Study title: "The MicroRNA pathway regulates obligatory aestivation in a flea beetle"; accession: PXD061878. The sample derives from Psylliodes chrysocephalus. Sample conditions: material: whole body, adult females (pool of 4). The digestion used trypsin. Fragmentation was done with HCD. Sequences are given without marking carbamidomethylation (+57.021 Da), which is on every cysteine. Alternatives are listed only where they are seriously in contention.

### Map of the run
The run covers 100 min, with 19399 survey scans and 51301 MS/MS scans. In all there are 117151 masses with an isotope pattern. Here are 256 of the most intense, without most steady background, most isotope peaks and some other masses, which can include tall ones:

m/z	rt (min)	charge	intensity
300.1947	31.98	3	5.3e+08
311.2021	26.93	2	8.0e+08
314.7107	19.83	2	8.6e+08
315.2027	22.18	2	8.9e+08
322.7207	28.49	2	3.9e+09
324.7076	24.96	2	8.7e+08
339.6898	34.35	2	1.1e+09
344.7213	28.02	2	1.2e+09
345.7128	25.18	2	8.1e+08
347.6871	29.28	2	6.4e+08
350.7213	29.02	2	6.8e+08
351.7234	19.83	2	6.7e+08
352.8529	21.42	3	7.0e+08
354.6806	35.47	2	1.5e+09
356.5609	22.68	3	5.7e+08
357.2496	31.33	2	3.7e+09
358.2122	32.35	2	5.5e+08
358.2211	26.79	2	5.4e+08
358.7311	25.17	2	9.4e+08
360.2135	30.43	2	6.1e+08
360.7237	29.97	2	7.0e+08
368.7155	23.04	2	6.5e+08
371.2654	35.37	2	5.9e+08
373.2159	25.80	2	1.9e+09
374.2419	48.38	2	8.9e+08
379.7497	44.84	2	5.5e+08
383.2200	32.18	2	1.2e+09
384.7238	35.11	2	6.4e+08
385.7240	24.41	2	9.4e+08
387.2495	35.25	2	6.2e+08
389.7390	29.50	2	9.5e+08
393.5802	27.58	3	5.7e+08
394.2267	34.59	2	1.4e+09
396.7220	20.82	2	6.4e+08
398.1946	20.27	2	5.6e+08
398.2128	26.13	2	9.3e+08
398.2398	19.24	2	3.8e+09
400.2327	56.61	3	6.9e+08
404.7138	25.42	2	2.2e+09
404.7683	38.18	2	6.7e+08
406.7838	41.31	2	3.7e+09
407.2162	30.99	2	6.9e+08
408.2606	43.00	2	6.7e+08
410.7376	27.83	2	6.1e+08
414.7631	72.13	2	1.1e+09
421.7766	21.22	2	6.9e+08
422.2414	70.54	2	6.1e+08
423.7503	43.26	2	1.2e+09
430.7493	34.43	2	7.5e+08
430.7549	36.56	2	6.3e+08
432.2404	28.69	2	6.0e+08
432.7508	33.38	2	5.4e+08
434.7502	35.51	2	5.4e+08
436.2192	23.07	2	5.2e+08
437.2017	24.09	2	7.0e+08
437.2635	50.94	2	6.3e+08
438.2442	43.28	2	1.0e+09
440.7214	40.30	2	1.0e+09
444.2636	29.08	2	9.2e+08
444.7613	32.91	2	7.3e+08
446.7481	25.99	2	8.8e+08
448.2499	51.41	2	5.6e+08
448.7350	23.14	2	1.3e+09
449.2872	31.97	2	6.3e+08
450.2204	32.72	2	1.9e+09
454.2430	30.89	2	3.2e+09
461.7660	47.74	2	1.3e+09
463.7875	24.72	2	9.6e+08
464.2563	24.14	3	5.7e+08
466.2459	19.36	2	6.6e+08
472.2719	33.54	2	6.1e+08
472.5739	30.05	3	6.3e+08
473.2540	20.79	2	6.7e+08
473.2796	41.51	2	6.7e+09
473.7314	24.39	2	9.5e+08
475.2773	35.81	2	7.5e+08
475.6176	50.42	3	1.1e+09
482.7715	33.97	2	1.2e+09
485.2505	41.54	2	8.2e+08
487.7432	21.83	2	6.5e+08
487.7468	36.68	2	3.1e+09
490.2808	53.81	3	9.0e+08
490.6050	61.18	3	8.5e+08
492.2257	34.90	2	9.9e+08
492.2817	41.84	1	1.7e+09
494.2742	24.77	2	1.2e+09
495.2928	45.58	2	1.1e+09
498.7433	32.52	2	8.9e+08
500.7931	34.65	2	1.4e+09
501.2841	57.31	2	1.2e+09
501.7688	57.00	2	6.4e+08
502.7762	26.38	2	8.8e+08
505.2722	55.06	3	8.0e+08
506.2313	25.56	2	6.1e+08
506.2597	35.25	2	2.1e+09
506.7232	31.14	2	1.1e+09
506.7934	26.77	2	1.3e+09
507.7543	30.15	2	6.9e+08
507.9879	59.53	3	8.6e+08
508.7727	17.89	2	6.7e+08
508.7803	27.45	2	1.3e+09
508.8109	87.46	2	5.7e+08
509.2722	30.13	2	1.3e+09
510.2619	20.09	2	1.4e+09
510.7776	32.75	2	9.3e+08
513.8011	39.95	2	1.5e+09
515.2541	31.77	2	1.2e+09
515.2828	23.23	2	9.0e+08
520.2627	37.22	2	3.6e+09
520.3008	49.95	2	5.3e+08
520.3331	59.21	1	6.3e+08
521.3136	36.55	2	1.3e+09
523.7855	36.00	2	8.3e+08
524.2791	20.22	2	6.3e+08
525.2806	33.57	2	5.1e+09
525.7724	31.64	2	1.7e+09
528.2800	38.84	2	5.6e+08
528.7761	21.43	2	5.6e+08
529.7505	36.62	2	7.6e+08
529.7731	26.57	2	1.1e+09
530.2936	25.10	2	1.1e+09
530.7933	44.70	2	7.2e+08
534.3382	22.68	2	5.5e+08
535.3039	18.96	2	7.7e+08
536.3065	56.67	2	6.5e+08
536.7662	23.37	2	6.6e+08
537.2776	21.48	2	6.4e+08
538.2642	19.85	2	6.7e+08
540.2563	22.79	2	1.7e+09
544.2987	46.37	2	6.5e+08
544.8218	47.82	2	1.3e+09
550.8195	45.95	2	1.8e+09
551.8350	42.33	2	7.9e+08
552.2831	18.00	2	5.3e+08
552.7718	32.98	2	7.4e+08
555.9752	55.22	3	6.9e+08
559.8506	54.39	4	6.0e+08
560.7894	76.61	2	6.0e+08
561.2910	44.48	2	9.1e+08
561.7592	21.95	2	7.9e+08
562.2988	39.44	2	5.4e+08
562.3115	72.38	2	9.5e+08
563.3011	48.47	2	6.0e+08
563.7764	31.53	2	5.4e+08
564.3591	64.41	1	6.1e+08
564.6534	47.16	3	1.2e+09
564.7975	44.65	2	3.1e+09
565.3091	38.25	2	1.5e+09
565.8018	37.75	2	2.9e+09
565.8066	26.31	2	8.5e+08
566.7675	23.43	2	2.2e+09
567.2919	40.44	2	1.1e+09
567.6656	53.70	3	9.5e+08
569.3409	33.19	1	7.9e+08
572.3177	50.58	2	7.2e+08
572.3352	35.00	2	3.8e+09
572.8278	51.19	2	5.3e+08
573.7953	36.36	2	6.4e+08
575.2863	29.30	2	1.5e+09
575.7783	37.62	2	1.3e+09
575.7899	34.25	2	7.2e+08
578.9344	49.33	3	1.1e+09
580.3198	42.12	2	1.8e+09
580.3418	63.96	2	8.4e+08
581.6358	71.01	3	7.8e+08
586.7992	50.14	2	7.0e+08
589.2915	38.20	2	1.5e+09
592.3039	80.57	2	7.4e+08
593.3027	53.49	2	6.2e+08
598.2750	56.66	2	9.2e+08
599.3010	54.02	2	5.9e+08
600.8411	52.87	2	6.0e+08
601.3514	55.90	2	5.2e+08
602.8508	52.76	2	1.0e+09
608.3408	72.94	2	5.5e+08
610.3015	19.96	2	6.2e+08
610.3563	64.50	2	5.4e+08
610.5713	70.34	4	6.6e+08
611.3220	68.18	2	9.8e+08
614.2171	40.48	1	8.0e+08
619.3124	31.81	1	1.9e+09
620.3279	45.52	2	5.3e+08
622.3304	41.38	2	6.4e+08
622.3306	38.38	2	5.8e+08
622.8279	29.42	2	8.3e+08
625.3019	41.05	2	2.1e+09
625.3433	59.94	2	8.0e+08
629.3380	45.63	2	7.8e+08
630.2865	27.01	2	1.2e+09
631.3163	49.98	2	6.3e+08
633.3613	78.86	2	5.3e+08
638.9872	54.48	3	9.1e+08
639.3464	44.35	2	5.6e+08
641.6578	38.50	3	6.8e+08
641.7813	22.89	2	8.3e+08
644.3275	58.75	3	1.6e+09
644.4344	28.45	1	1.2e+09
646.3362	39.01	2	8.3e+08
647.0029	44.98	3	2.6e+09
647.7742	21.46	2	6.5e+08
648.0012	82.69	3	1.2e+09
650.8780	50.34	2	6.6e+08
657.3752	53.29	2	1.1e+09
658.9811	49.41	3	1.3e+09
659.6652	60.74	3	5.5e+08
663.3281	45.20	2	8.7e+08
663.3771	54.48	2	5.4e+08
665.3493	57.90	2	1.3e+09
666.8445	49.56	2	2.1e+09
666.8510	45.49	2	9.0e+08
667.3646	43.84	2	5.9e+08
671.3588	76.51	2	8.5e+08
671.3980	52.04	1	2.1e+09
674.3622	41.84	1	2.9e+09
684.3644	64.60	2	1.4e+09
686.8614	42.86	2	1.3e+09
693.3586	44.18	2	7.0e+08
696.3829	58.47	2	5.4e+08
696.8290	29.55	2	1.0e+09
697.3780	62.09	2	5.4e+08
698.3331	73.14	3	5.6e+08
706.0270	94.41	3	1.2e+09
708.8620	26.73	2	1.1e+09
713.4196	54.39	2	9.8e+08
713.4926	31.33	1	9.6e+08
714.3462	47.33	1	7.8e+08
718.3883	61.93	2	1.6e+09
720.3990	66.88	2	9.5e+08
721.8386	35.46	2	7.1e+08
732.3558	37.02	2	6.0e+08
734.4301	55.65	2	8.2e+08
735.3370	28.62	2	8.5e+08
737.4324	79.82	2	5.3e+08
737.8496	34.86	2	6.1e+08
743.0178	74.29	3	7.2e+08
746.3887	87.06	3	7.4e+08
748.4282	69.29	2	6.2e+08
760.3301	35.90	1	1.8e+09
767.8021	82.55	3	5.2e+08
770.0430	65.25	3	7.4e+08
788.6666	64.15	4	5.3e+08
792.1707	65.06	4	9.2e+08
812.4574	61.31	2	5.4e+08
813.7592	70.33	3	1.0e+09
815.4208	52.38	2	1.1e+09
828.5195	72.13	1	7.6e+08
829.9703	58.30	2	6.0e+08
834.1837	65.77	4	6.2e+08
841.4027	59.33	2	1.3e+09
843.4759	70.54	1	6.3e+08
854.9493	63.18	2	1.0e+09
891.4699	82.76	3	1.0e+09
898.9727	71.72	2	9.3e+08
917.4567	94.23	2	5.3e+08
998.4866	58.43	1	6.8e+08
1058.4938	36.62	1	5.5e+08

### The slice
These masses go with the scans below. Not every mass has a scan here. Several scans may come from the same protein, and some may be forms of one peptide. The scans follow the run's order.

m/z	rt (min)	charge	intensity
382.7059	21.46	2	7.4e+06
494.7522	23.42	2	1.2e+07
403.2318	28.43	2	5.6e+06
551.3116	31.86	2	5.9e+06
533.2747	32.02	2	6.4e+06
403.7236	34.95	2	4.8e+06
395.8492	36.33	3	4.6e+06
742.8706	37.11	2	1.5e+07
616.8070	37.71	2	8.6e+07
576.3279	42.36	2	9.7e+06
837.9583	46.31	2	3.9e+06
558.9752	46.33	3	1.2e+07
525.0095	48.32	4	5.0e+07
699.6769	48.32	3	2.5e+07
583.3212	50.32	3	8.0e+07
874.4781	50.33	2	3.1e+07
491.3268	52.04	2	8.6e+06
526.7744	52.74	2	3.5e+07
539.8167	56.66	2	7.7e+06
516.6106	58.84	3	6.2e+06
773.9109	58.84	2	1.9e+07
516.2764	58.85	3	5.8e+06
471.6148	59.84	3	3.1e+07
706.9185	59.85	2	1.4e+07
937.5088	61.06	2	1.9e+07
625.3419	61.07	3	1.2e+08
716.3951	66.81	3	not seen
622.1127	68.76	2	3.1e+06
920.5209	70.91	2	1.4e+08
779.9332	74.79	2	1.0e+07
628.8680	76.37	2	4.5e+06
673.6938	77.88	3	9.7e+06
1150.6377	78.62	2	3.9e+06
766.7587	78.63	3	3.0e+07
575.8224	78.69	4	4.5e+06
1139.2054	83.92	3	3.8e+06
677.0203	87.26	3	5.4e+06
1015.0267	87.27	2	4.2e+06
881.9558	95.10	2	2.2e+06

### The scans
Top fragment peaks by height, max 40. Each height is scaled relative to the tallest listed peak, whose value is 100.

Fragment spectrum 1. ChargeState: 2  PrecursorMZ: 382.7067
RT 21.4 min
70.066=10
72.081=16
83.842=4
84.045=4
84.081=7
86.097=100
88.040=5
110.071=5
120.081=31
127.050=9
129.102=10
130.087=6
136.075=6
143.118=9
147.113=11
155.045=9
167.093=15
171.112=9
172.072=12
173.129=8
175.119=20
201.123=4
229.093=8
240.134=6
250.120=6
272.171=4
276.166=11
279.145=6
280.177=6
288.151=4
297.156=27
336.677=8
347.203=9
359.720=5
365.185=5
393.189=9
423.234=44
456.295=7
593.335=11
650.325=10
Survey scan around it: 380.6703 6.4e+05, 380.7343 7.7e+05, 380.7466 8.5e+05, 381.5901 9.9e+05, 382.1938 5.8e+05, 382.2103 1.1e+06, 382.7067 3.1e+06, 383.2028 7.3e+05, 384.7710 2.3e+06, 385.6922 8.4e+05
Hits:
- GNGLFTR [0.95]
Source protein: Serpin domain-containing protein (PSYICH_LOCUS9422, A0A9P0D215)
Labelled peaks: 86.097 imm. L/I, 120.081 imm. F, 143.118 GL-28 internal, 155.045 b2-17, 171.112 GL internal, 172.072 b2, 175.119 y1, 229.093 b3, 276.166 y2, 423.234 y3, 593.335 y5

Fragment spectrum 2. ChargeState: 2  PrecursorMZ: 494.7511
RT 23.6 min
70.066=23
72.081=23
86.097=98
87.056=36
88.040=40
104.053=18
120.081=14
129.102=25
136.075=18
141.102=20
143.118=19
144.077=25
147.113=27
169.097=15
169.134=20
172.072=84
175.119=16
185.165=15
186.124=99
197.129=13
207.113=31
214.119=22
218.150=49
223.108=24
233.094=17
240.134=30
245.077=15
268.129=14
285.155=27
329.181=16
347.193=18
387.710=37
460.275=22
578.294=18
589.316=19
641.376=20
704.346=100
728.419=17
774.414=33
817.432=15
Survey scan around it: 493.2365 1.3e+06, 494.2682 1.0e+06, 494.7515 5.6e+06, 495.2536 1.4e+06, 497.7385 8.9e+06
Hits:
- NGIDELEAK [0.99]
Source protein: Serpin domain-containing protein (PSYICH_LOCUS9422, A0A9P0D215)
Labelled peaks: 86.097 imm. L/I, 87.056 a1, 88.040 imm. D, 129.102 y1-18, 144.077 a2, 147.113 y1, 172.072 b2, 218.150 y2, 245.077 DE internal, 268.129 b3-17, 285.155 b3, 329.181 y3-18, 347.193 y3, 460.275 y4, 589.316 y5, 704.346 y6, 817.432 y7

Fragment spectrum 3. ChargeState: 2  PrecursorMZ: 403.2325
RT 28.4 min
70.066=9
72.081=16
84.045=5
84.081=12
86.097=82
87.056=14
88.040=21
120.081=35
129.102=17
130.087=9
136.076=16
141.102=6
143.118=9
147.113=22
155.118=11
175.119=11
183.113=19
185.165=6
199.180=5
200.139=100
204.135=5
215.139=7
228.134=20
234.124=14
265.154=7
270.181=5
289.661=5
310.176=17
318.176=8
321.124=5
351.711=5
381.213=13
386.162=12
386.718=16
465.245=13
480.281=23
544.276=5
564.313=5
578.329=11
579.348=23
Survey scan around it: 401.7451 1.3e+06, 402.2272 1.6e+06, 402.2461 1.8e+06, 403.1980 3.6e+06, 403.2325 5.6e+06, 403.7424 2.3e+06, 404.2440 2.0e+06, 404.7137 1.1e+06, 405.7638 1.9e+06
Hits:
- NLLFNGK [0.70]
- GAVLFNGK [0.20]
More than one sequence is compatible with the scan.
Source protein: a variant or close relative of Serpin domain-containing protein (PSYICH_LOCUS9422, A0A9P0D215), if the peptide is right
Labelled peaks (first sequence): 84.081 imm. K-17, 86.097 imm. L/I, 87.056 a1, 120.081 imm. F, 129.102 y1-18, 130.087 y1-17, 147.113 y1, 200.139 a2, 204.135 y2, 228.134 b2, 318.176 y3, 465.245 y4, 578.329 y5

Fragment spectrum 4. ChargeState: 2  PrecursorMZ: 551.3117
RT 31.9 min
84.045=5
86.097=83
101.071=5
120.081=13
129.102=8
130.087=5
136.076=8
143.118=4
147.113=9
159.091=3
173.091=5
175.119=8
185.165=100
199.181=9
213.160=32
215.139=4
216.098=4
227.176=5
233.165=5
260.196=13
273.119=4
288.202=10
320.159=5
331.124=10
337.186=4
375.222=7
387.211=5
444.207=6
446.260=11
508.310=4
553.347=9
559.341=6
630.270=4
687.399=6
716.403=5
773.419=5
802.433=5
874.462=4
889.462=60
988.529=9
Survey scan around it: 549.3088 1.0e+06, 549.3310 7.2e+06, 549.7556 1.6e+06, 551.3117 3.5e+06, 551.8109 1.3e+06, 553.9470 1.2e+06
Hits:
- IVSDQIADLK [0.99]
Source protein: DZF domain-containing protein (PSYICH_LOCUS7988, A0A9P0CZX7)
Labelled peaks: 84.045 imm. Q-17, 86.097 imm. L/I, 101.071 imm. Q, 129.102 y1-18, 130.087 y1-17, 147.113 y1, 185.165 a2, 213.160 b2, 260.196 y2, 331.124 SDQ internal, 375.222 y3, 444.207 SDQI internal, 446.260 y4, 559.341 y5, 687.399 y6, 802.433 y7, 889.462 y8, 988.529 y9

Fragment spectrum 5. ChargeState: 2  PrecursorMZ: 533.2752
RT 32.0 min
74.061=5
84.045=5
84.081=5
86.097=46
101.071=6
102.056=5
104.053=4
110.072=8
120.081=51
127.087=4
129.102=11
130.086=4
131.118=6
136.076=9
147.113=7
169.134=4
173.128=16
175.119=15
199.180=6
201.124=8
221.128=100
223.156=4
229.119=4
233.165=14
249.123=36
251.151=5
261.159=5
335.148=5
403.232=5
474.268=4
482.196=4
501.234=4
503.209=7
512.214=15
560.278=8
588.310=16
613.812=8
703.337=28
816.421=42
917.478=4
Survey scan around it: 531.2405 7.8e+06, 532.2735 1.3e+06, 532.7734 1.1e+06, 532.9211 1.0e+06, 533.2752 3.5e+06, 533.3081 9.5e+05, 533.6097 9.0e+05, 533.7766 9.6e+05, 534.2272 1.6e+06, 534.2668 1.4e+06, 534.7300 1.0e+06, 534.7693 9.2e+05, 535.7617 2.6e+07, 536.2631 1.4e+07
Hits:
- TFLDNAVER at M+1 [0.99]
Source protein: Serine protease K12H4.7 (PSYICH_LOCUS3289, A0A9P0CIB4)
Labelled peaks: 74.061 a1, 84.045 imm. E-18, 86.097 imm. L/I, 102.056 imm. E, 120.081 imm. F, 175.119 y1, 201.124 LD-28 internal, 221.128 a2, 229.119 LD internal, 233.165 FL-28 internal, 249.123 b2, 261.159 FL internal, 403.232 y3, 474.268 y4, 588.310 y5, 703.337 y6, 816.421 y7

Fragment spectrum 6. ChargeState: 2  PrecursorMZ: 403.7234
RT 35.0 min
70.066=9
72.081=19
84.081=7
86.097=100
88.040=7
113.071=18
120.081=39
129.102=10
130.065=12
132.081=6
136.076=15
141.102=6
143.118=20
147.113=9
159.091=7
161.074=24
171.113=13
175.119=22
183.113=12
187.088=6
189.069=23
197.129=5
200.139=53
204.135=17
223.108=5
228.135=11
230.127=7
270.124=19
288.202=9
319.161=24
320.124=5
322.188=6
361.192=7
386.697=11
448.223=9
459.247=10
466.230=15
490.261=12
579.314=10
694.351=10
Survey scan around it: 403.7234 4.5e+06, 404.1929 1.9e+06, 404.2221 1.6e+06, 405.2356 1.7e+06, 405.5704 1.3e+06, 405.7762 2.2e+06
Hits:
- NLLFN[Deamidated]GK [0.99]
Source protein: a variant or close relative of Serpin domain-containing protein (PSYICH_LOCUS9422, A0A9P0D215)
Labelled peaks: 84.081 imm. K-17, 86.097 imm. L/I, 120.081 imm. F, 129.102 y1-18, 147.113 y1, 200.139 a2, 204.135 y2, 228.135 b2, 319.161 y3, 320.124 FN[Deamidated]G internal, 448.223 y4-18, 466.230 y4, 579.314 y5

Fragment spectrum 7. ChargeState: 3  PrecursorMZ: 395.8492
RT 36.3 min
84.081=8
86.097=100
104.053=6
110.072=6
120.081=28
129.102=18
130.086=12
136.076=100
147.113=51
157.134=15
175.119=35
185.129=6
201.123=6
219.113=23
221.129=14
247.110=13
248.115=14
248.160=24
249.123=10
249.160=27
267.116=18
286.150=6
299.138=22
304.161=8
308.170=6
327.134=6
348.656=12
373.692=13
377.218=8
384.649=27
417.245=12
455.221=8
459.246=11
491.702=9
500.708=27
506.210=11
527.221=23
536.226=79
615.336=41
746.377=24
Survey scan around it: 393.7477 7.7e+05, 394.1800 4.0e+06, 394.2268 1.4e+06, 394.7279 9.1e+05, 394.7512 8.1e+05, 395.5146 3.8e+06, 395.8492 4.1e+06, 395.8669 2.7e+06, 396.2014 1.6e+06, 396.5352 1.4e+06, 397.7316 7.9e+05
Hits: none found

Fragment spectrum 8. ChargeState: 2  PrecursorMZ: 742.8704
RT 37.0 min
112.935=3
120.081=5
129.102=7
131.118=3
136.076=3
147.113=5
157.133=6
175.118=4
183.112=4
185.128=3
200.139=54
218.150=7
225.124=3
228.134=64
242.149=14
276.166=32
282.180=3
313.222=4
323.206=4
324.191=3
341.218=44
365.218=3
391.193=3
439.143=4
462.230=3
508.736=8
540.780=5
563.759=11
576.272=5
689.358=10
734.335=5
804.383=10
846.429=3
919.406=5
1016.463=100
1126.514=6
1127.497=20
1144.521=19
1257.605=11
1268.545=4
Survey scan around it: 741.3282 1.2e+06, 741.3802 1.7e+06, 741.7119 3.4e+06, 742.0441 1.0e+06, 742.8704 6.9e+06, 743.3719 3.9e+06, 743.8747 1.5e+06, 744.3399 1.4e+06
Hits:
- NLIQPDDLNADTR [0.99]
Source protein: Serpin domain-containing protein (PSYICH_LOCUS9422, A0A9P0D215)
Labelled peaks: 175.118 y1, 200.139 a2, 228.134 b2, 242.149 IQ internal, 276.166 y2, 313.222 a3, 323.206 b3-18, 324.191 b3-17, 341.218 b3, 391.193 y3, 462.230 y4, 508.736 y9^2, 563.759 y10-18^2, 576.272 y5, 689.358 y6, 804.383 y7, 919.406 y8, 1016.463 y9, 1126.514 y10-18, 1127.497 y10-17, 1144.521 y10, 1257.605 y11

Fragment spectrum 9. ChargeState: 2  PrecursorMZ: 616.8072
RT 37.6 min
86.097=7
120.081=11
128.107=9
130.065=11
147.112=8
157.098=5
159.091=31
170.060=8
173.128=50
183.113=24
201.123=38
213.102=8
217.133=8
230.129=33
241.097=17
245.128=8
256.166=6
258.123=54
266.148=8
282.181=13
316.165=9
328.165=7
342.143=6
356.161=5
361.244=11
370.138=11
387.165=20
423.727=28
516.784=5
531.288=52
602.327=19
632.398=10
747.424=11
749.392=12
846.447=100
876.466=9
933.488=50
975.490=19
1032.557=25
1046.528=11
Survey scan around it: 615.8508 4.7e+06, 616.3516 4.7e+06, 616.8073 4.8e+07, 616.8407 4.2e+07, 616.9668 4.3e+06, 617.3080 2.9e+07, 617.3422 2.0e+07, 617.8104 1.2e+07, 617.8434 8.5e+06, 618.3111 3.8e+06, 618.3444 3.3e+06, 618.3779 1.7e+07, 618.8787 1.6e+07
Hits:
- WAEPFAPSATR [0.99]
Source protein: Serpin domain-containing protein (PSYICH_LOCUS9422, A0A9P0D215)
Labelled peaks: 120.081 imm. F, 159.091 imm. W, 217.133 PF-28 internal, 230.129 a2, 245.128 PF internal, 258.123 b2, 266.148 y5^2, 316.165 PFA internal, 387.165 b3, 423.727 y8^2, 531.288 y5, 602.327 y6, 749.392 y7, 846.447 y8, 975.490 y9, 1046.528 y10

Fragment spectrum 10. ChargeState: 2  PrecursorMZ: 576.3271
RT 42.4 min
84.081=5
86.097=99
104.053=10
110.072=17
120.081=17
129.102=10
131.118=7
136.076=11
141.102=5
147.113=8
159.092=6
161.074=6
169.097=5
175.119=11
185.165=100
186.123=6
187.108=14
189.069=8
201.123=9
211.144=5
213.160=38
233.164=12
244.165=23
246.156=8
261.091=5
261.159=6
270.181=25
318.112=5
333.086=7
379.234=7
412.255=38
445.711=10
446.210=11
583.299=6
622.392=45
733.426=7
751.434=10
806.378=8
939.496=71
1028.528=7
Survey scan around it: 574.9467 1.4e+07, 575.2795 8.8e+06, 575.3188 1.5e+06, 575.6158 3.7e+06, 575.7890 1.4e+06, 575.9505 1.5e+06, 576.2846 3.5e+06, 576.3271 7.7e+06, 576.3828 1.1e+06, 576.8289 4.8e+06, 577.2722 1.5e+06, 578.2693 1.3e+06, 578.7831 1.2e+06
Hits:
- VLGMEPLPAPK [0.99]
Source protein: DZF domain-containing protein (PSYICH_LOCUS7988, A0A9P0CZX7)
Labelled peaks: 84.081 imm. K-17, 86.097 imm. L/I, 104.053 imm. M, 129.102 y1-18, 141.102 PA-28 internal, 147.113 y1, 161.074 GM-28 internal, 169.097 PA internal, 185.165 a2, 189.069 GM internal, 211.144 PL internal, 213.160 b2, 244.165 y2, 261.091 ME internal, 270.181 b3, 318.112 GME internal, 379.234 PLPA internal, 412.255 y4, 622.392 y6, 733.426 y7-18, 751.434 y7, 939.496 y9

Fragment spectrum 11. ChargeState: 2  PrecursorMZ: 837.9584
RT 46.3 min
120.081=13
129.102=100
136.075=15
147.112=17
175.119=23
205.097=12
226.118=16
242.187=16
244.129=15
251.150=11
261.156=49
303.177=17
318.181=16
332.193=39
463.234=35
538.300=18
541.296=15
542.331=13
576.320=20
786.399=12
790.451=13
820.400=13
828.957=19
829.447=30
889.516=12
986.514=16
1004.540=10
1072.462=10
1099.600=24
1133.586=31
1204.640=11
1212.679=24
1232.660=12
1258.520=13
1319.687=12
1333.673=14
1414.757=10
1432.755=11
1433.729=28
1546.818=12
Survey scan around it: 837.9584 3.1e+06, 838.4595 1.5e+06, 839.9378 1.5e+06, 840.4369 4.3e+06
Hits:
- KLNSVEDVTLLMANK [0.99]
Source protein: Serpin domain-containing protein (PSYICH_LOCUS9422, A0A9P0D215)
Labelled peaks: 129.102 y1-18, 147.112 y1, 242.187 b2, 244.129 y2-17, 261.156 y2, 332.193 y3, 463.234 y4, 541.296 b10-18^2, 542.331 b5, 576.320 y5, 786.399 b7, 790.451 y7, 828.957 parent-18^2, 829.447 parent-17^2, 889.516 y8, 986.514 b9, 1004.540 y9, 1099.600 b10, 1133.586 y10, 1212.679 b11, 1232.660 y11, 1319.687 y12, 1414.757 b13, 1433.729 y13, 1546.818 y14

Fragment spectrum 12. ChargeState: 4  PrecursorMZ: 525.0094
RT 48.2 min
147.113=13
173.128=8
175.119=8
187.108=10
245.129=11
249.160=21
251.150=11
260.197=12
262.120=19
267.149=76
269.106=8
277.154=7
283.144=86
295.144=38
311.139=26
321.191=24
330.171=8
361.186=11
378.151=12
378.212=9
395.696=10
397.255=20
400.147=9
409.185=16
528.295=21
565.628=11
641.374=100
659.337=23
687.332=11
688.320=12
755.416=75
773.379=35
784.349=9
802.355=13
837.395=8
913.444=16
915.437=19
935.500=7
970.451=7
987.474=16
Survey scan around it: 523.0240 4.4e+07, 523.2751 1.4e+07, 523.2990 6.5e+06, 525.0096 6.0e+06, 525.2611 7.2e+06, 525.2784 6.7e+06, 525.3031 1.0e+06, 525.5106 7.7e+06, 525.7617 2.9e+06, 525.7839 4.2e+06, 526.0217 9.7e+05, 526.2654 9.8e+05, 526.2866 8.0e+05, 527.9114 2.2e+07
Hits:
- FYLNDKDTIDVNMMHIK [0.99]
Source protein: Serpin domain-containing protein (PSYICH_LOCUS9422, A0A9P0D215)
Labelled peaks: 147.113 y1, 260.197 y2, 283.144 a2, 311.139 b2, 330.171 y5^2, 397.255 y3, 400.147 MMH internal, 528.295 y4, 659.337 y5, 773.379 y6, 837.395 y14^2, 970.451 y8-17, 987.474 y8

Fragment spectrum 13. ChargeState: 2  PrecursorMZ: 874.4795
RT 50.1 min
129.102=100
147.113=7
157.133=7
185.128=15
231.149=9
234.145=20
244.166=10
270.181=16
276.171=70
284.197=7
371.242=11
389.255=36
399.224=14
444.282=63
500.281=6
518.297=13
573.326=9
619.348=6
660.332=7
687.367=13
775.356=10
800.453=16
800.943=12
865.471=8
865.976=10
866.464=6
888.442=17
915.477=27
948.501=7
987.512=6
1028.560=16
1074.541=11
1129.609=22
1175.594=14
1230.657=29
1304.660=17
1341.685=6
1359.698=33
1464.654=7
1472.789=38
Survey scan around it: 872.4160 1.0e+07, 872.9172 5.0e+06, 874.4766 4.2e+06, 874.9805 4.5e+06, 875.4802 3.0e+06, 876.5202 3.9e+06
Hits:
- FKIETTIDLNEPLSK [0.99]
Source protein: Serpin domain-containing protein (PSYICH_LOCUS9422, A0A9P0D215)
Labelled peaks: 129.102 y1-18, 147.113 y1, 234.145 y2, 276.171 b2, 371.242 b3-18, 389.255 b3, 444.282 y4, 518.297 b4, 573.326 y5, 619.348 b5, 687.367 y6, 800.453 y7, 800.943 y14^2, 865.471 parent-18^2, 865.976 parent-18^2 M+1, 915.477 y8, 948.501 b8, 1028.560 y9, 1129.609 y10, 1230.657 y11, 1341.685 y12-18, 1359.698 y12, 1472.789 y13

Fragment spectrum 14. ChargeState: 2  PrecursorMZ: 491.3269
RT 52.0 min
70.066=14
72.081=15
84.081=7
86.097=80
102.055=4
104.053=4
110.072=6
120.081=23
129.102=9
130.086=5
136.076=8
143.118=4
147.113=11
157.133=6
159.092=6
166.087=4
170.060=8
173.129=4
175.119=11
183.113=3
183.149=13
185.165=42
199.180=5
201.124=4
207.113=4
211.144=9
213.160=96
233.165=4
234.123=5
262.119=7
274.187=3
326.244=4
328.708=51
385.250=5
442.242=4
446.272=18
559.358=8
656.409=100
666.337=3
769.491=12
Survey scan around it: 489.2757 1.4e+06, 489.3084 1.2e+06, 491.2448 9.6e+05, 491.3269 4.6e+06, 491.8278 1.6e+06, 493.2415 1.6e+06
Hits:
- VLIPIASIR [0.99]
Source protein: phosphatidylinositol-3,5-bisphosphate 3-phosphatase (PSYICH_LOCUS12983, A0A9P0GJM3)
Labelled peaks: 70.066 imm. P, 72.081 imm. V, 86.097 imm. L/I, 173.129 SI-28 internal, 175.119 y1, 183.113 SI-18 internal, 183.149 IP-28 internal, 185.165 a2, 201.124 SI internal, 211.144 IP internal, 213.160 b2, 326.244 b3, 328.708 y6^2, 385.250 y7^2, 446.272 y4, 559.358 y5, 656.409 y6, 769.491 y7

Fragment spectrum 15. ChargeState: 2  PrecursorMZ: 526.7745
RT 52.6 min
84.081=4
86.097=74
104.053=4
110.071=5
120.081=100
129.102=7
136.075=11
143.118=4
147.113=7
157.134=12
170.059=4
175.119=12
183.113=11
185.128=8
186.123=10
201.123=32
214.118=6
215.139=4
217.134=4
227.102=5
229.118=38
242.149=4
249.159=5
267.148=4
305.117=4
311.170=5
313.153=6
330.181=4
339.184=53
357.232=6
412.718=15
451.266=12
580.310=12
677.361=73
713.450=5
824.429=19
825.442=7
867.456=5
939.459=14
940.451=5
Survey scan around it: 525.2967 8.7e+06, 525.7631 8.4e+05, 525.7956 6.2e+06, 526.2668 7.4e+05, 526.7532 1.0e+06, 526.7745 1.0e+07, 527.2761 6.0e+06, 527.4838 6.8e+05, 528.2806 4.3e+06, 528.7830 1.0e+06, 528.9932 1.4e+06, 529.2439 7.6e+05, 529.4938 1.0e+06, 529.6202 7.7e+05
Hits:
- LDFPEYLR [0.99]
Source protein: Serine protease K12H4.7 (PSYICH_LOCUS3289, A0A9P0CIB4)
Labelled peaks: 86.097 imm. L/I, 120.081 imm. F, 136.075 imm. Y, 175.119 y1, 201.123 a2, 227.102 PE internal, 229.118 b2, 330.181 y5-18^2, 339.184 y5^2, 412.718 y6^2, 451.266 y3, 580.310 y4, 677.361 y5, 824.429 y6, 939.459 y7

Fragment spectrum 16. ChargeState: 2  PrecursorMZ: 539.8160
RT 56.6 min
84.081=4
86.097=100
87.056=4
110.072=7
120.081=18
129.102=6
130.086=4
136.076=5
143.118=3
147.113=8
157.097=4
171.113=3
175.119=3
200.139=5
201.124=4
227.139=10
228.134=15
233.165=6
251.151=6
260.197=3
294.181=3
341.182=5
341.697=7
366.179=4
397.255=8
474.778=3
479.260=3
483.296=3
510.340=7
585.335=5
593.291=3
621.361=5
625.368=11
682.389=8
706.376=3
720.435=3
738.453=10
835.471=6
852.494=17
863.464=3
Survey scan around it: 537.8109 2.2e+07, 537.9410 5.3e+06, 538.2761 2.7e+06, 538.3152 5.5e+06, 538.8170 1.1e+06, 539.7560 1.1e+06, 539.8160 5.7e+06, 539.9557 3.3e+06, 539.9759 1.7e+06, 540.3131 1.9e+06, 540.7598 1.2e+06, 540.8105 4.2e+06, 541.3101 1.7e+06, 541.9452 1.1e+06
Hits:
- [Acetyl]-AINLDIHLK [0.99]
Source protein: Vacuolar protein sorting-associated protein 26C (PSYICH_LOCUS13244, A0A9P0D866)
Labelled peaks: 84.081 imm. K-17, 86.097 imm. L/I, 87.056 imm. N, 110.072 imm. H, 129.102 y1-18, 130.086 y1-17, 147.113 y1, 200.139 IN-28 internal, 227.139 b2, 228.134 IN internal, 251.151 IH internal, 260.197 y2, 341.182 b3, 366.179 DIH internal, 397.255 y3, 474.778 y8-17^2, 479.260 LDIH internal, 483.296 y8^2, 510.340 y4, 625.368 y5, 720.435 y6-18, 738.453 y6, 835.471 y7-17, 852.494 y7

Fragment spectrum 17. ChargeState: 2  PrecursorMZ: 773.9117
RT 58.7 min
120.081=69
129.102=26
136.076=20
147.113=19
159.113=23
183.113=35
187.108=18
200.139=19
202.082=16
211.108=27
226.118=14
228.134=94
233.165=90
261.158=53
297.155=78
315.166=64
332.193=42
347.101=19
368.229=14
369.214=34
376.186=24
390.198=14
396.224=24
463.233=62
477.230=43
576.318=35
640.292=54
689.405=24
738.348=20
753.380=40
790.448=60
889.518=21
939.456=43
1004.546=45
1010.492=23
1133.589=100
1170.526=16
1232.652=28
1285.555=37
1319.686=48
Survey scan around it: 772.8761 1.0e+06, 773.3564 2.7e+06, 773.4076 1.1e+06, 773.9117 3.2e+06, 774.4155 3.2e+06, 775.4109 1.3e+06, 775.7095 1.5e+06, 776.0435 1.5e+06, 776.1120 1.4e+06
Compared with scan 11, the neutral mass is about 128.09 Da lighter. The peaks in common include scan 11's y4, y5, y7, y8, y9, y10, y11 and y12.
Hits:
- LNSVEDVTLLMANK [0.99]
Source protein: Serpin domain-containing protein (PSYICH_LOCUS9422, A0A9P0D215)
Labelled peaks: 129.102 y1-18, 147.113 y1, 159.113 SV-28 internal, 187.108 SV internal, 200.139 a2, 202.082 NS internal, 211.108 b2-17, 228.134 b2, 261.158 y2, 297.155 b3-18, 315.166 b3, 332.193 y3, 396.224 b4-18, 463.233 y4, 576.318 y5, 640.292 b6-18, 689.405 y6, 790.448 y7, 889.518 y8, 1004.546 y9, 1133.589 y10, 1232.652 y11, 1319.686 y12

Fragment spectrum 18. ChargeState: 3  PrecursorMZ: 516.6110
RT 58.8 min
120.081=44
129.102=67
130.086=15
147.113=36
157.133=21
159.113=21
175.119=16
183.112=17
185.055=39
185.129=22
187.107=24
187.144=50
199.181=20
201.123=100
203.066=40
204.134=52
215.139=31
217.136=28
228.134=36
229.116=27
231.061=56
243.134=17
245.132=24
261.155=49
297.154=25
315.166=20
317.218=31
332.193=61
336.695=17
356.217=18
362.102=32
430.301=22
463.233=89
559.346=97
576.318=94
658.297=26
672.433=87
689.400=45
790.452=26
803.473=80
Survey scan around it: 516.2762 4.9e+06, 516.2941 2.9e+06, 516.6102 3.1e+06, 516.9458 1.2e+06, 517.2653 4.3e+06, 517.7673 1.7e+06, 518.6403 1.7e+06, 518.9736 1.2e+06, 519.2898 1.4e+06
Hits:
- LNSVEDVTLLMANK at M+1 [0.99]
Source protein: Serpin domain-containing protein (PSYICH_LOCUS9422, A0A9P0D215)
Labelled peaks: 129.102 y1-18, 130.086 y1-17, 147.113 y1, 228.134 b2, 261.155 y2, 297.154 b3-18, 315.166 b3, 332.193 y3, 336.695 y6-17^2, 463.233 y4, 576.318 y5, 658.297 b6, 689.400 y6, 790.452 y7

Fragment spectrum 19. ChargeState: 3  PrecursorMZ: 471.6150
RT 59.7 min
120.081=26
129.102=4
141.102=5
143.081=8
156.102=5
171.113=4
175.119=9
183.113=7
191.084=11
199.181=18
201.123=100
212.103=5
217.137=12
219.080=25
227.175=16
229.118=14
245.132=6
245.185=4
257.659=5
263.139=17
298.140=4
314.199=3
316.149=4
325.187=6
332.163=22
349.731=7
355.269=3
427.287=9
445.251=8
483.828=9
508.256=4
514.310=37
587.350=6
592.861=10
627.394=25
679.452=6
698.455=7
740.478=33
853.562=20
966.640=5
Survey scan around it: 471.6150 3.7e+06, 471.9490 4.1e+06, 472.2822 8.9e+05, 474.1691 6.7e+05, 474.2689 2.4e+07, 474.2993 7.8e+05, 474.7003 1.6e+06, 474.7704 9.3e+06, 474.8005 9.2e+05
Hits:
- DLSMIIILPNKR [0.99]
Source protein: Serpin domain-containing protein (PSYICH_LOCUS9422, A0A9P0D215)
Labelled peaks: 175.119 y1, 191.084 SM-28 internal, 199.181 II-28 internal, 201.123 a2, 212.103 PN internal, 217.137 MI-28 internal, 219.080 SM internal, 227.175 II internal, 229.118 b2, 245.132 MI internal, 257.659 y4^2, 298.140 b3-18, 314.199 y5^2, 316.149 b3, 325.187 LPN internal, 332.163 LSM internal, 427.287 y7^2, 445.251 LSMI internal, 483.828 y8^2, 514.310 y4, 592.861 y10^2, 627.394 y5, 740.478 y6, 853.562 y7, 966.640 y8

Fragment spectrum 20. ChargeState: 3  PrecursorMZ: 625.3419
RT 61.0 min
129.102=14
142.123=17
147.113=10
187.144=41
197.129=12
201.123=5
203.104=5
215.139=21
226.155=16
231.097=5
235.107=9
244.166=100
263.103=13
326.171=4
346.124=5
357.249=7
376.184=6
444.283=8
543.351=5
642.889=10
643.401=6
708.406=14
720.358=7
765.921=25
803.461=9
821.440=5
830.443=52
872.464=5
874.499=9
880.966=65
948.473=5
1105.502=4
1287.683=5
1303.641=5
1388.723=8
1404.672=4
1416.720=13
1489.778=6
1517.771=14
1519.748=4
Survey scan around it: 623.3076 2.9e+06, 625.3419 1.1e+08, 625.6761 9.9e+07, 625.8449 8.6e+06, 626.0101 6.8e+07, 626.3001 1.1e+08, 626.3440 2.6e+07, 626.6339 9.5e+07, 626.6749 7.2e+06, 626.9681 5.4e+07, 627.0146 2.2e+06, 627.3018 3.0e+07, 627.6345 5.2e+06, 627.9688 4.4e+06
Hits:
- ITEDMFRPEVIVSLPK [0.99]
Source protein: Serpin domain-containing protein (PSYICH_LOCUS9422, A0A9P0D215)
Labelled peaks: 129.102 y1-18, 147.113 y1, 187.144 a2, 197.129 b2-18, 201.123 SL internal, 203.104 TE-28 internal, 215.139 b2, 226.155 y2-18, 231.097 TE internal, 244.166 y2, 326.171 b3-18, 346.124 TED internal, 357.249 y3, 444.283 y4, 543.351 y5, 642.889 y11^2, 708.406 y12^2, 765.921 y13^2, 821.440 y14-18^2, 830.443 y14^2, 880.966 y15^2, 1489.778 a13, 1517.771 b13

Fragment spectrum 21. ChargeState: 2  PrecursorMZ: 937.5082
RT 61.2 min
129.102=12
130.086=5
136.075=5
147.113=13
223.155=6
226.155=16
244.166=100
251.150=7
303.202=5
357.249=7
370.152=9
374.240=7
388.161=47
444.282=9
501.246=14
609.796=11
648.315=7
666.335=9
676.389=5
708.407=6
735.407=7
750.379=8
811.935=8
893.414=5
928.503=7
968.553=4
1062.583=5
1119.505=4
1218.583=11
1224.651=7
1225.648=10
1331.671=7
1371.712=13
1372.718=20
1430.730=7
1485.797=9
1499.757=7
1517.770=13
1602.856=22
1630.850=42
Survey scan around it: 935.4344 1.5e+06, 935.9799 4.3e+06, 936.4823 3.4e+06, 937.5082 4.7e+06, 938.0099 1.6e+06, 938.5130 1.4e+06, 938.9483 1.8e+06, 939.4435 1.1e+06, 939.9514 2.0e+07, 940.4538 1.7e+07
Same neutral mass as scan 20, at another charge and at about the same time. The peaks in common include that scan's b13, y1, y2, y3, y4 and y12^2.
Hits:
- ITEDMFRPEVIVSLPK [0.99]
Source protein: Serpin domain-containing protein (PSYICH_LOCUS9422, A0A9P0D215)
Labelled peaks: 129.102 y1-18, 130.086 y1-17, 147.113 y1, 226.155 y2-18, 244.166 y2, 357.249 y3, 444.282 y4, 609.796 b10^2, 666.335 b11^2, 708.407 y12^2, 750.379 b13-18^2, 893.414 b7, 928.503 parent-18^2, 1119.505 b9, 1218.583 b10, 1331.671 b11, 1430.730 b12, 1499.757 b13-18, 1517.770 b13, 1602.856 a14, 1630.850 b14
Likely co-fragmented peptide: SYHIFYQIMSGAVAGVK, 2+, precursor 935.98. Ions: 303.202 y3, 374.240 y4, 388.161 b3, 501.246 b4, 648.315 b5

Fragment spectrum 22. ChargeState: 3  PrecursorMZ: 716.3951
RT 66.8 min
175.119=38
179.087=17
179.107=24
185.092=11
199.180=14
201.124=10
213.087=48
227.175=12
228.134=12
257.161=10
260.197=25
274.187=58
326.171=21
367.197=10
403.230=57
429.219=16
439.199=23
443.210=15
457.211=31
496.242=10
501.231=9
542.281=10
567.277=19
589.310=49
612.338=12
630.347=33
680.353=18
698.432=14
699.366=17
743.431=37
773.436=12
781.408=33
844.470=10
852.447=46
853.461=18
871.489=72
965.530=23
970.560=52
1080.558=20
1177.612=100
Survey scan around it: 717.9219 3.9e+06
Hits:
- KALTDTLQVPDIATLAEGYK [0.99]
Source protein: Serpin domain-containing protein (PSYICH_LOCUS9422, A0A9P0D215)
Labelled peaks: 185.092 PD-28 internal, 213.087 PD internal, 228.134 QV internal, 326.171 PDI internal, 367.197 y3, 496.242 y4, 567.277 y5, 589.310 y11^2, 612.338 b6-18, 630.347 b6, 743.431 b7, 781.408 y7, 852.447 y8, 871.489 b8, 965.530 y9, 970.560 b9, 1080.558 y10, 1177.612 y11

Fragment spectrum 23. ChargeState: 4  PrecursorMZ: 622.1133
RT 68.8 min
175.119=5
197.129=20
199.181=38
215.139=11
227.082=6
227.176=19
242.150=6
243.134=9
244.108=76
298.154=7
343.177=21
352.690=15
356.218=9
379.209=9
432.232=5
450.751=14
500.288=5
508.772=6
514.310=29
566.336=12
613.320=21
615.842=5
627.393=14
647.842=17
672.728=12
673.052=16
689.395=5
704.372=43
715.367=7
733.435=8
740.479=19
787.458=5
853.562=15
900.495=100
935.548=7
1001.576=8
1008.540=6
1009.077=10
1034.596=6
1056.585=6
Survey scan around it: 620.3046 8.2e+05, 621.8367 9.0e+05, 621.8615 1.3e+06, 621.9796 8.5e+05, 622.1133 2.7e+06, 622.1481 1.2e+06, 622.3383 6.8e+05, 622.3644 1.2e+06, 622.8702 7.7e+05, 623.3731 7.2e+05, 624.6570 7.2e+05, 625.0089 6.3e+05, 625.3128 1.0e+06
Hits:
- LLELPYTNKDLSMIIILPNKR at M+1 [0.90]
Source protein: Serpin domain-containing protein (PSYICH_LOCUS9422, A0A9P0D215)
Labelled peaks: 175.119 y1, 199.181 a2, 227.176 b2, 356.218 b3, 514.310 y4, 627.393 y5, 740.479 y6, 853.562 y7, 1034.596 b18^2

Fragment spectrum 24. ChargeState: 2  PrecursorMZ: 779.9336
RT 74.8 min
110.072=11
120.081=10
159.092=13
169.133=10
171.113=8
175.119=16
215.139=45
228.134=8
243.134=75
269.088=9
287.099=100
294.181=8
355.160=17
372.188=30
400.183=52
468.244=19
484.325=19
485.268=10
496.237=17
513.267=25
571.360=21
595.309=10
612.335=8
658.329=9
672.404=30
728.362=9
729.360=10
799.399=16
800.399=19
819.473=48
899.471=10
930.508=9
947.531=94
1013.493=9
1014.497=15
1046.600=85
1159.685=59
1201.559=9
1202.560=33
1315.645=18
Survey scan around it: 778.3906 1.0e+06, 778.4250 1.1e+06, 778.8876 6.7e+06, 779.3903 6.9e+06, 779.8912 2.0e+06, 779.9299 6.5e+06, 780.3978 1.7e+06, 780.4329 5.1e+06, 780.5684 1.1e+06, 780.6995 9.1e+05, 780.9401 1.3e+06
Hits:
- DGNILVQFTSPVIR [0.99]
Source protein: DZF domain-containing protein (PSYICH_LOCUS7988, A0A9P0CZX7)
Labelled peaks: 120.081 imm. F, 175.119 y1, 228.134 NI internal, 269.088 b3-18, 287.099 b3, 372.188 a4, 400.183 b4, 484.325 y4, 496.237 b5-17, 513.267 b5, 571.360 y5, 595.309 b6-17, 612.335 b6, 672.404 y6, 819.473 y7, 930.508 y8-17, 947.531 y8, 1046.600 y9, 1159.685 y10

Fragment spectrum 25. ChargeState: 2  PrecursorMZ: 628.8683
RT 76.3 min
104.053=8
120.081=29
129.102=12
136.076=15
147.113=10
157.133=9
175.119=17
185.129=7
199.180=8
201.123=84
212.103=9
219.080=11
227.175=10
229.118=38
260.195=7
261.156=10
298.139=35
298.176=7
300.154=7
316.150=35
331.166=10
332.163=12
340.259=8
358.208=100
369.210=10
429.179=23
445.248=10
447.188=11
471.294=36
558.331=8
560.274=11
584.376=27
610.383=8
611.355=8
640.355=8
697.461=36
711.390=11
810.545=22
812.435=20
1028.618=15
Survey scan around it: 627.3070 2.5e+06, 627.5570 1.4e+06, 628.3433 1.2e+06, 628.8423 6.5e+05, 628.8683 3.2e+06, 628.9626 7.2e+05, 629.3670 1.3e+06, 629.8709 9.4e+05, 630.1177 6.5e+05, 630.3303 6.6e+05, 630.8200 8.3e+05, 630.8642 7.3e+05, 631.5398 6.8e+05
Compared with scan 19, the neutral mass is about 156.10 Da lighter. Recurring here: that scan's b2 and b3. Moved by the same mass: that scan's y4 to 358.208 (y3 here), y5 to 471.294 (y4 here), y6 to 584.376 (y5 here), y7 to 697.461 (y6 here), y8 to 810.545 (y7 here).
Hits:
- DLSMIIILPNK [0.99]
Source protein: Serpin domain-containing protein (PSYICH_LOCUS9422, A0A9P0D215)
Labelled peaks: 104.053 imm. M, 129.102 y1-18, 147.113 y1, 199.180 II-28 internal, 201.123 a2, 212.103 PN internal, 219.080 SM internal, 227.175 II internal, 229.118 b2, 261.156 y2, 298.139 b3-18, 316.150 b3, 332.163 LSM internal, 340.259 III internal, 358.208 y3, 429.179 b4-18, 445.248 LSMI internal, 447.188 b4, 471.294 y4, 560.274 b5, 584.376 y5, 697.461 y6, 810.545 y7, 1028.618 y9

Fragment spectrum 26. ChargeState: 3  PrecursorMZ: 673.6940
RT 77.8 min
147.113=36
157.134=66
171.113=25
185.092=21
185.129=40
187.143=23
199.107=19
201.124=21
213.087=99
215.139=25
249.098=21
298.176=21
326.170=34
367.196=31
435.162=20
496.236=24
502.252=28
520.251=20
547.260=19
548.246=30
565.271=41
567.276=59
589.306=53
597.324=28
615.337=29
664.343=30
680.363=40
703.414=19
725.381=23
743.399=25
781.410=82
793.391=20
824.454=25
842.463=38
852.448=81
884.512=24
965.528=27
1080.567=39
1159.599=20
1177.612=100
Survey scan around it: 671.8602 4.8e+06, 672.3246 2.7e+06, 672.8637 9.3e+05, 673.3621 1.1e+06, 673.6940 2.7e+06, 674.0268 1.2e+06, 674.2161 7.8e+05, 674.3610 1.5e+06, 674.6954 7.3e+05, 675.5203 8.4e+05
Against scan 22, this peptide measures about 128.10 Da lighter. The peaks in common include scan 22's y4, y5, y7, y8, y9, y10, y11 and y11^2. Shifted by that mass: that scan's b6 to 502.252 (b5 here), b7 to 615.337 (b6 here), b8 to 743.399 (b7 here), b9 to 842.463 (b8 here).
Hits:
- ALTDTLQVPDIATLAEGYK [0.99]
Source protein: Serpin domain-containing protein (PSYICH_LOCUS9422, A0A9P0D215)
Labelled peaks: 147.113 y1, 157.134 a2, 185.092 PD-28 internal, 185.129 b2, 187.143 LT-28 internal, 213.087 PD internal, 215.139 LT internal, 326.170 PDI internal, 367.196 y3, 496.236 y4, 502.252 b5, 567.276 y5, 589.306 y11^2, 597.324 b6-18, 615.337 b6, 680.363 y6, 725.381 b7-18, 743.399 b7, 781.410 y7, 824.454 b8-18, 842.463 b8, 852.448 y8, 965.528 y9, 1080.567 y10, 1159.599 y11-18, 1177.612 y11

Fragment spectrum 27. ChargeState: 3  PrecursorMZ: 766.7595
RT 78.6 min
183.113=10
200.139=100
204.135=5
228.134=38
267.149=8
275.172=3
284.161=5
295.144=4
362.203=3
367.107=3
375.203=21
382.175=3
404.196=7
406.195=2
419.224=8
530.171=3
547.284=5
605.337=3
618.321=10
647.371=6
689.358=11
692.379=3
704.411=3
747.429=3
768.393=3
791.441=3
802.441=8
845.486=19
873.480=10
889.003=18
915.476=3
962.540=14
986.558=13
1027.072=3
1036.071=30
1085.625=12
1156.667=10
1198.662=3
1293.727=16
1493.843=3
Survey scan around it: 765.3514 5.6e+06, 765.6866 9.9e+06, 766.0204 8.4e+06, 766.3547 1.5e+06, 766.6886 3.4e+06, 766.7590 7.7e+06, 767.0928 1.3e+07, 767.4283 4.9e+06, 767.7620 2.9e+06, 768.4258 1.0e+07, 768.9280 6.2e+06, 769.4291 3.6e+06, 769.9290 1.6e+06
Hits:
- NIFFSPVSIHAVLALAAQGSAGK [0.99]
Source protein: Serpin domain-containing protein (PSYICH_LOCUS9422, A0A9P0D215)
Labelled peaks: 200.139 a2, 204.135 y2, 228.134 b2, 267.149 FF-28 internal, 275.172 y3, 284.161 SPV internal, 295.144 FF internal, 362.203 y4, 375.203 b3, 382.175 FFS internal, 419.224 y5, 547.284 y6, 605.337 PVSIHA internal, 618.321 y7, 647.371 y14^2, 689.358 y8, 747.429 y16^2, 802.441 y9, 845.486 y18^2, 873.480 y10, 889.003 y19^2, 962.540 y20^2, 986.558 y11, 1027.072 y21-18^2, 1036.071 y21^2, 1085.625 y12, 1156.667 y13, 1293.727 y14, 1493.843 y16

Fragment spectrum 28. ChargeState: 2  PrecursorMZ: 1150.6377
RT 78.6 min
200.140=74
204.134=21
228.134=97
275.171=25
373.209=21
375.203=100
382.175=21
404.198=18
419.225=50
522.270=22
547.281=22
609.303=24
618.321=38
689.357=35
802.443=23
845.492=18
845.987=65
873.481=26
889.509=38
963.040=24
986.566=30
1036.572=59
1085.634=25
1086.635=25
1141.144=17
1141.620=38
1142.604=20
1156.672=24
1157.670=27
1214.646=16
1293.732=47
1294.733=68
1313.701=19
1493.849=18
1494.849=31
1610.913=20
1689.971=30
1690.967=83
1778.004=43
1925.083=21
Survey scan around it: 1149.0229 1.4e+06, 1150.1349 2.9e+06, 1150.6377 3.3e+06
Hits:
- NIFFSPVSIHAVLALAAQGSAGK at M+2 [0.99]
Source protein: Serpin domain-containing protein (PSYICH_LOCUS9422, A0A9P0D215)
Labelled peaks: 200.140 a2, 204.134 y2, 228.134 b2, 275.171 y3, 375.203 b3, 382.175 FFS internal, 419.225 y5, 522.270 b4, 547.281 y6, 609.303 b5, 618.321 y7, 689.357 y8, 802.443 y9, 845.492 y18^2, 845.987 y18^2 M+1, 873.481 y10, 986.566 y11, 1085.634 y12, 1086.635 y12 M+1, 1142.604 b10, 1156.672 y13, 1157.670 y13 M+1, 1293.732 y14, 1294.733 y14 M+1, 1493.849 y16, 1494.849 y16 M+1, 1689.971 y18, 1690.967 y18 M+1

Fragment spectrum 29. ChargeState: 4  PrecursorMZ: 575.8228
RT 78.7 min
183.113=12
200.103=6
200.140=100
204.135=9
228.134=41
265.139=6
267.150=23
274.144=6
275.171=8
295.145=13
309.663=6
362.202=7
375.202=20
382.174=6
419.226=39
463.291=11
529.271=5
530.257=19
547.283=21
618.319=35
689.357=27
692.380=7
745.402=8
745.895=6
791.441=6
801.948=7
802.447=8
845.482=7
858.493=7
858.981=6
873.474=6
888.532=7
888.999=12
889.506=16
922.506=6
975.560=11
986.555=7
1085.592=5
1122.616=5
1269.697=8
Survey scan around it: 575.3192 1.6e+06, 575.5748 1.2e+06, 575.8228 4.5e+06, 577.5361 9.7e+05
Hits:
- NIFFSPVSIHAVLALAAQGSAGK at M+2 [0.99]
Source protein: Serpin domain-containing protein (PSYICH_LOCUS9422, A0A9P0D215)
Labelled peaks: 200.103 AQ internal, 200.140 a2, 204.135 y2, 228.134 b2, 265.139 y6-18^2, 267.150 FF-28 internal, 274.144 y6^2, 275.171 y3, 295.145 FF internal, 309.663 y7^2, 362.202 y4, 375.202 b3, 382.174 FFS internal, 419.226 y5, 529.271 y6-18, 530.257 y6-17, 547.283 y6, 618.319 y7, 689.357 y8, 802.447 y9, 845.482 y18^2, 873.474 y10, 888.999 y19^2, 889.506 y19^2 M+1, 986.555 y11

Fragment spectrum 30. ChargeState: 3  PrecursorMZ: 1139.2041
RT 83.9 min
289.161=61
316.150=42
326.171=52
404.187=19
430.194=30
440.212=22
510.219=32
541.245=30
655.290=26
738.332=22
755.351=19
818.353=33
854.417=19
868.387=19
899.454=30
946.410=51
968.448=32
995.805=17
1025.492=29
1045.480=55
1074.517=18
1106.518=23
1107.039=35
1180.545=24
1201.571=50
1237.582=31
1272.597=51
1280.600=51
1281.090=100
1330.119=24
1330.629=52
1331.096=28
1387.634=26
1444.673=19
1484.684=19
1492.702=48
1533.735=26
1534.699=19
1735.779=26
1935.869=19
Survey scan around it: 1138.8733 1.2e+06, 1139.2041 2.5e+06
Hits:
- SIDNPLDVSNFYLSLSDNFAGVVQYNHDNR at M+2 [0.75]
- SIDNPLDVSN[Deamidated]FYLSLSDNFAGVVQYNHDNR at M+1 [0.20]
The 1 Da shift has two readings: isotope or deamidation.
Source protein: Serine protease K12H4.7 (PSYICH_LOCUS3289, A0A9P0CIB4)
Labelled peaks (first sequence): 289.161 y2, 316.150 b3, 326.171 PLD internal, 404.187 y3, 430.194 b4, 440.212 IDNP internal, 510.219 b5-17, 541.245 y4, 655.290 y5, 738.332 b7-17, 755.351 b7, 818.353 y6, 854.417 b8, 868.387 y15^2, 946.410 y7, 968.448 y17^2, 1045.480 y8, 1106.518 y19^2, 1201.571 y10, 1272.597 y11, 1280.600 y22^2, 1330.119 y23^2, 1330.629 y23^2 M+1, 1387.634 y24^2, 1492.702 y26^2, 1533.735 y13, 1735.779 y15, 1935.869 y17

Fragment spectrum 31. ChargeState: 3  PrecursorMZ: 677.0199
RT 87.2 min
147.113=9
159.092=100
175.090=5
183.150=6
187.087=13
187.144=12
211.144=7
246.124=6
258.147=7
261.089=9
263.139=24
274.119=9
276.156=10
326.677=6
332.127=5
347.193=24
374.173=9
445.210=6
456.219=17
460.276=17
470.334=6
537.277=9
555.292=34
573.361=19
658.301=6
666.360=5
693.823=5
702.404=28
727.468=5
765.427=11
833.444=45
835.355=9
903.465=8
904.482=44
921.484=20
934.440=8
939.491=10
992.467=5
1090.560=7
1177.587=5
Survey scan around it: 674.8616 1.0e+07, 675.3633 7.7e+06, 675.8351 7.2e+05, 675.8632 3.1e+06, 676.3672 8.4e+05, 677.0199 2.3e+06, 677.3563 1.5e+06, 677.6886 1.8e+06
Hits:
- VPTWAPLSSWAMELLAEK [0.99]
Source protein: DZF domain-containing protein (PSYICH_LOCUS7988, A0A9P0CZX7)
Labelled peaks: 147.113 y1, 159.092 imm. W, 183.150 PL-28 internal, 211.144 PL internal, 246.124 SW-28 internal, 258.147 y2-18, 261.089 ME internal, 274.119 SW internal, 276.156 y2, 332.127 AME internal, 347.193 y3, 374.173 MEL internal, 445.210 AMEL internal, 460.276 y4, 537.277 b5-18, 555.292 b5, 573.361 y5, 666.360 PTWAPL internal, 702.404 y6, 765.427 b7, 833.444 y7, 904.482 y8, 921.484 b9-18, 939.491 b9, 1090.560 y9, 1177.587 y10

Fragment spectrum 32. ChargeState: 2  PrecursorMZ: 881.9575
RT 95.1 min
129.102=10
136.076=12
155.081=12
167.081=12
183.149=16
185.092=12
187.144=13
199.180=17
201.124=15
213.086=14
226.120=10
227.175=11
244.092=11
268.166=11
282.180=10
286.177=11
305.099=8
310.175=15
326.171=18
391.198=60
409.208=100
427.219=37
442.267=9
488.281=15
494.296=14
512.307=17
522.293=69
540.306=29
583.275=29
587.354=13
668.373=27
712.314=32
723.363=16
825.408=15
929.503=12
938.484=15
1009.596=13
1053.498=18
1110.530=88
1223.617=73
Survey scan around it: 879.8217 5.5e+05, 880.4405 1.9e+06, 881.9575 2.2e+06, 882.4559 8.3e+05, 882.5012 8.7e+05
Hits:
- [Gln->pyro-Glu]-QLTTILGDLIEGSEYK [0.99]
Source protein: Uncharacterized protein (PSYICH_LOCUS13596, A0A9P0D714)
Labelled peaks: 129.102 y1-18, 136.076 imm. Y, 199.180 IL-28 internal, 227.175 IL internal, 310.175 y2, 326.171 b3, 409.208 b4-18, 427.219 b4, 512.307 a5, 522.293 b5-18, 540.306 b5, 583.275 y5, 712.314 y6, 825.408 y7, 938.484 y8, 1053.498 y9, 1110.530 y10, 1223.617 y11

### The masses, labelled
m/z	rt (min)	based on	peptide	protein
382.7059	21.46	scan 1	GNGLFTR	Serpin domain-containing protein (A0A9P0D215)
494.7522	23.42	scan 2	NGIDELEAK	Serpin domain-containing protein (A0A9P0D215)
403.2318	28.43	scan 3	NLLFNGK (uncertain)	a variant or close relative of Serpin domain-containing protein (A0A9P0D215), if the peptide is right
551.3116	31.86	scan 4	IVSDQIADLK	DZF domain-containing protein (A0A9P0CZX7)
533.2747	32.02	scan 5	TFLDNAVER at M+1	Serine protease K12H4.7 (A0A9P0CIB4)
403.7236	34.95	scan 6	NLLFN[Deamidated]GK	a variant or close relative of Serpin domain-containing protein (A0A9P0D215)
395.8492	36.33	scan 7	not assigned	-
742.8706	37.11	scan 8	NLIQPDDLNADTR	Serpin domain-containing protein (A0A9P0D215)
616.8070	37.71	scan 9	WAEPFAPSATR	Serpin domain-containing protein (A0A9P0D215)
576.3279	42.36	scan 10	VLGMEPLPAPK	DZF domain-containing protein (A0A9P0CZX7)
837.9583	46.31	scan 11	KLNSVEDVTLLMANK	Serpin domain-containing protein (A0A9P0D215)
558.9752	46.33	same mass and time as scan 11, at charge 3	KLNSVEDVTLLMANK	Serpin domain-containing protein (A0A9P0D215)
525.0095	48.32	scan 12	FYLNDKDTIDVNMMHIK	Serpin domain-containing protein (A0A9P0D215)
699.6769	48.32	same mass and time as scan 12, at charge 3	FYLNDKDTIDVNMMHIK	Serpin domain-containing protein (A0A9P0D215)
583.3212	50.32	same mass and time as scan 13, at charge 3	FKIETTIDLNEPLSK	Serpin domain-containing protein (A0A9P0D215)
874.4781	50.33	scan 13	FKIETTIDLNEPLSK	Serpin domain-containing protein (A0A9P0D215)
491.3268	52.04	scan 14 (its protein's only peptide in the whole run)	VLIPIASIR	phosphatidylinositol-3,5-bisphosphate 3-phosphatase (A0A9P0GJM3) (rests on one peptide)
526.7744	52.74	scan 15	LDFPEYLR	Serine protease K12H4.7 (A0A9P0CIB4)
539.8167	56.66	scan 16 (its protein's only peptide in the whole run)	[Acetyl]-AINLDIHLK	Vacuolar protein sorting-associated protein 26C (A0A9P0D866) (rests on one peptide)
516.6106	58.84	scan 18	LNSVEDVTLLMANK at M+1	Serpin domain-containing protein (A0A9P0D215)
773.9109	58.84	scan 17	LNSVEDVTLLMANK	Serpin domain-containing protein (A0A9P0D215)
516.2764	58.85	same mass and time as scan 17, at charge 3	LNSVEDVTLLMANK	Serpin domain-containing protein (A0A9P0D215)
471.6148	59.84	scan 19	DLSMIIILPNKR	Serpin domain-containing protein (A0A9P0D215)
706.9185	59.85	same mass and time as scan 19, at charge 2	DLSMIIILPNKR	Serpin domain-containing protein (A0A9P0D215)
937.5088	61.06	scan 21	ITEDMFRPEVIVSLPK	Serpin domain-containing protein (A0A9P0D215)
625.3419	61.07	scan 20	ITEDMFRPEVIVSLPK	Serpin domain-containing protein (A0A9P0D215)
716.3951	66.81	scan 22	KALTDTLQVPDIATLAEGYK	Serpin domain-containing protein (A0A9P0D215)
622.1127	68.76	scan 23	LLELPYTNKDLSMIIILPNKR at M+1	Serpin domain-containing protein (A0A9P0D215)
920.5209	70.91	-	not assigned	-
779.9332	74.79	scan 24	DGNILVQFTSPVIR	DZF domain-containing protein (A0A9P0CZX7)
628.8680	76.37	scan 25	DLSMIIILPNK	Serpin domain-containing protein (A0A9P0D215)
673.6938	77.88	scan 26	ALTDTLQVPDIATLAEGYK	Serpin domain-containing protein (A0A9P0D215)
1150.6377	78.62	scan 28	NIFFSPVSIHAVLALAAQGSAGK at M+2	Serpin domain-containing protein (A0A9P0D215)
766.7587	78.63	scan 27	NIFFSPVSIHAVLALAAQGSAGK	Serpin domain-containing protein (A0A9P0D215)
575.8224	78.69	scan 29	NIFFSPVSIHAVLALAAQGSAGK at M+2	Serpin domain-containing protein (A0A9P0D215)
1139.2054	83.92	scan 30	SIDNPLDVSNFYLSLSDNFAGVVQYNHDNR at M+2 (uncertain)	Serine protease K12H4.7 (A0A9P0CIB4)
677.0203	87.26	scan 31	VPTWAPLSSWAMELLAEK	DZF domain-containing protein (A0A9P0CZX7)
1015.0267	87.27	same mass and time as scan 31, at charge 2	VPTWAPLSSWAMELLAEK	DZF domain-containing protein (A0A9P0CZX7)
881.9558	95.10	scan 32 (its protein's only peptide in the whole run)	[Gln->pyro-Glu]-QLTTILGDLIEGSEYK	Uncharacterized protein (A0A9P0D714) (rests on one peptide)

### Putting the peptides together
- Scans 1, 2, 6, 8, 9, 11, 12, 13, 17, 18, 19, 20, 21, 22, 23, 25, 26, 27, 28 and 29: 16 peptides of Serpin domain-containing protein (PSYICH_LOCUS9422, A0A9P0D215) or of its close relatives. Scan 3 may belong here too.
- Scans 4, 10, 24 and 31: 4 peptides of DZF domain-containing protein (PSYICH_LOCUS7988, A0A9P0CZX7). These scans cover residues 494-503, 626-639, 696-713 and 791-801 of its 840 residues.
- Scans 5, 15 and 30: 3 peptides of Serine protease K12H4.7 (PSYICH_LOCUS3289, A0A9P0CIB4). These scans cover residues 205-212, 262-291 and 408-416 of its 496 residues.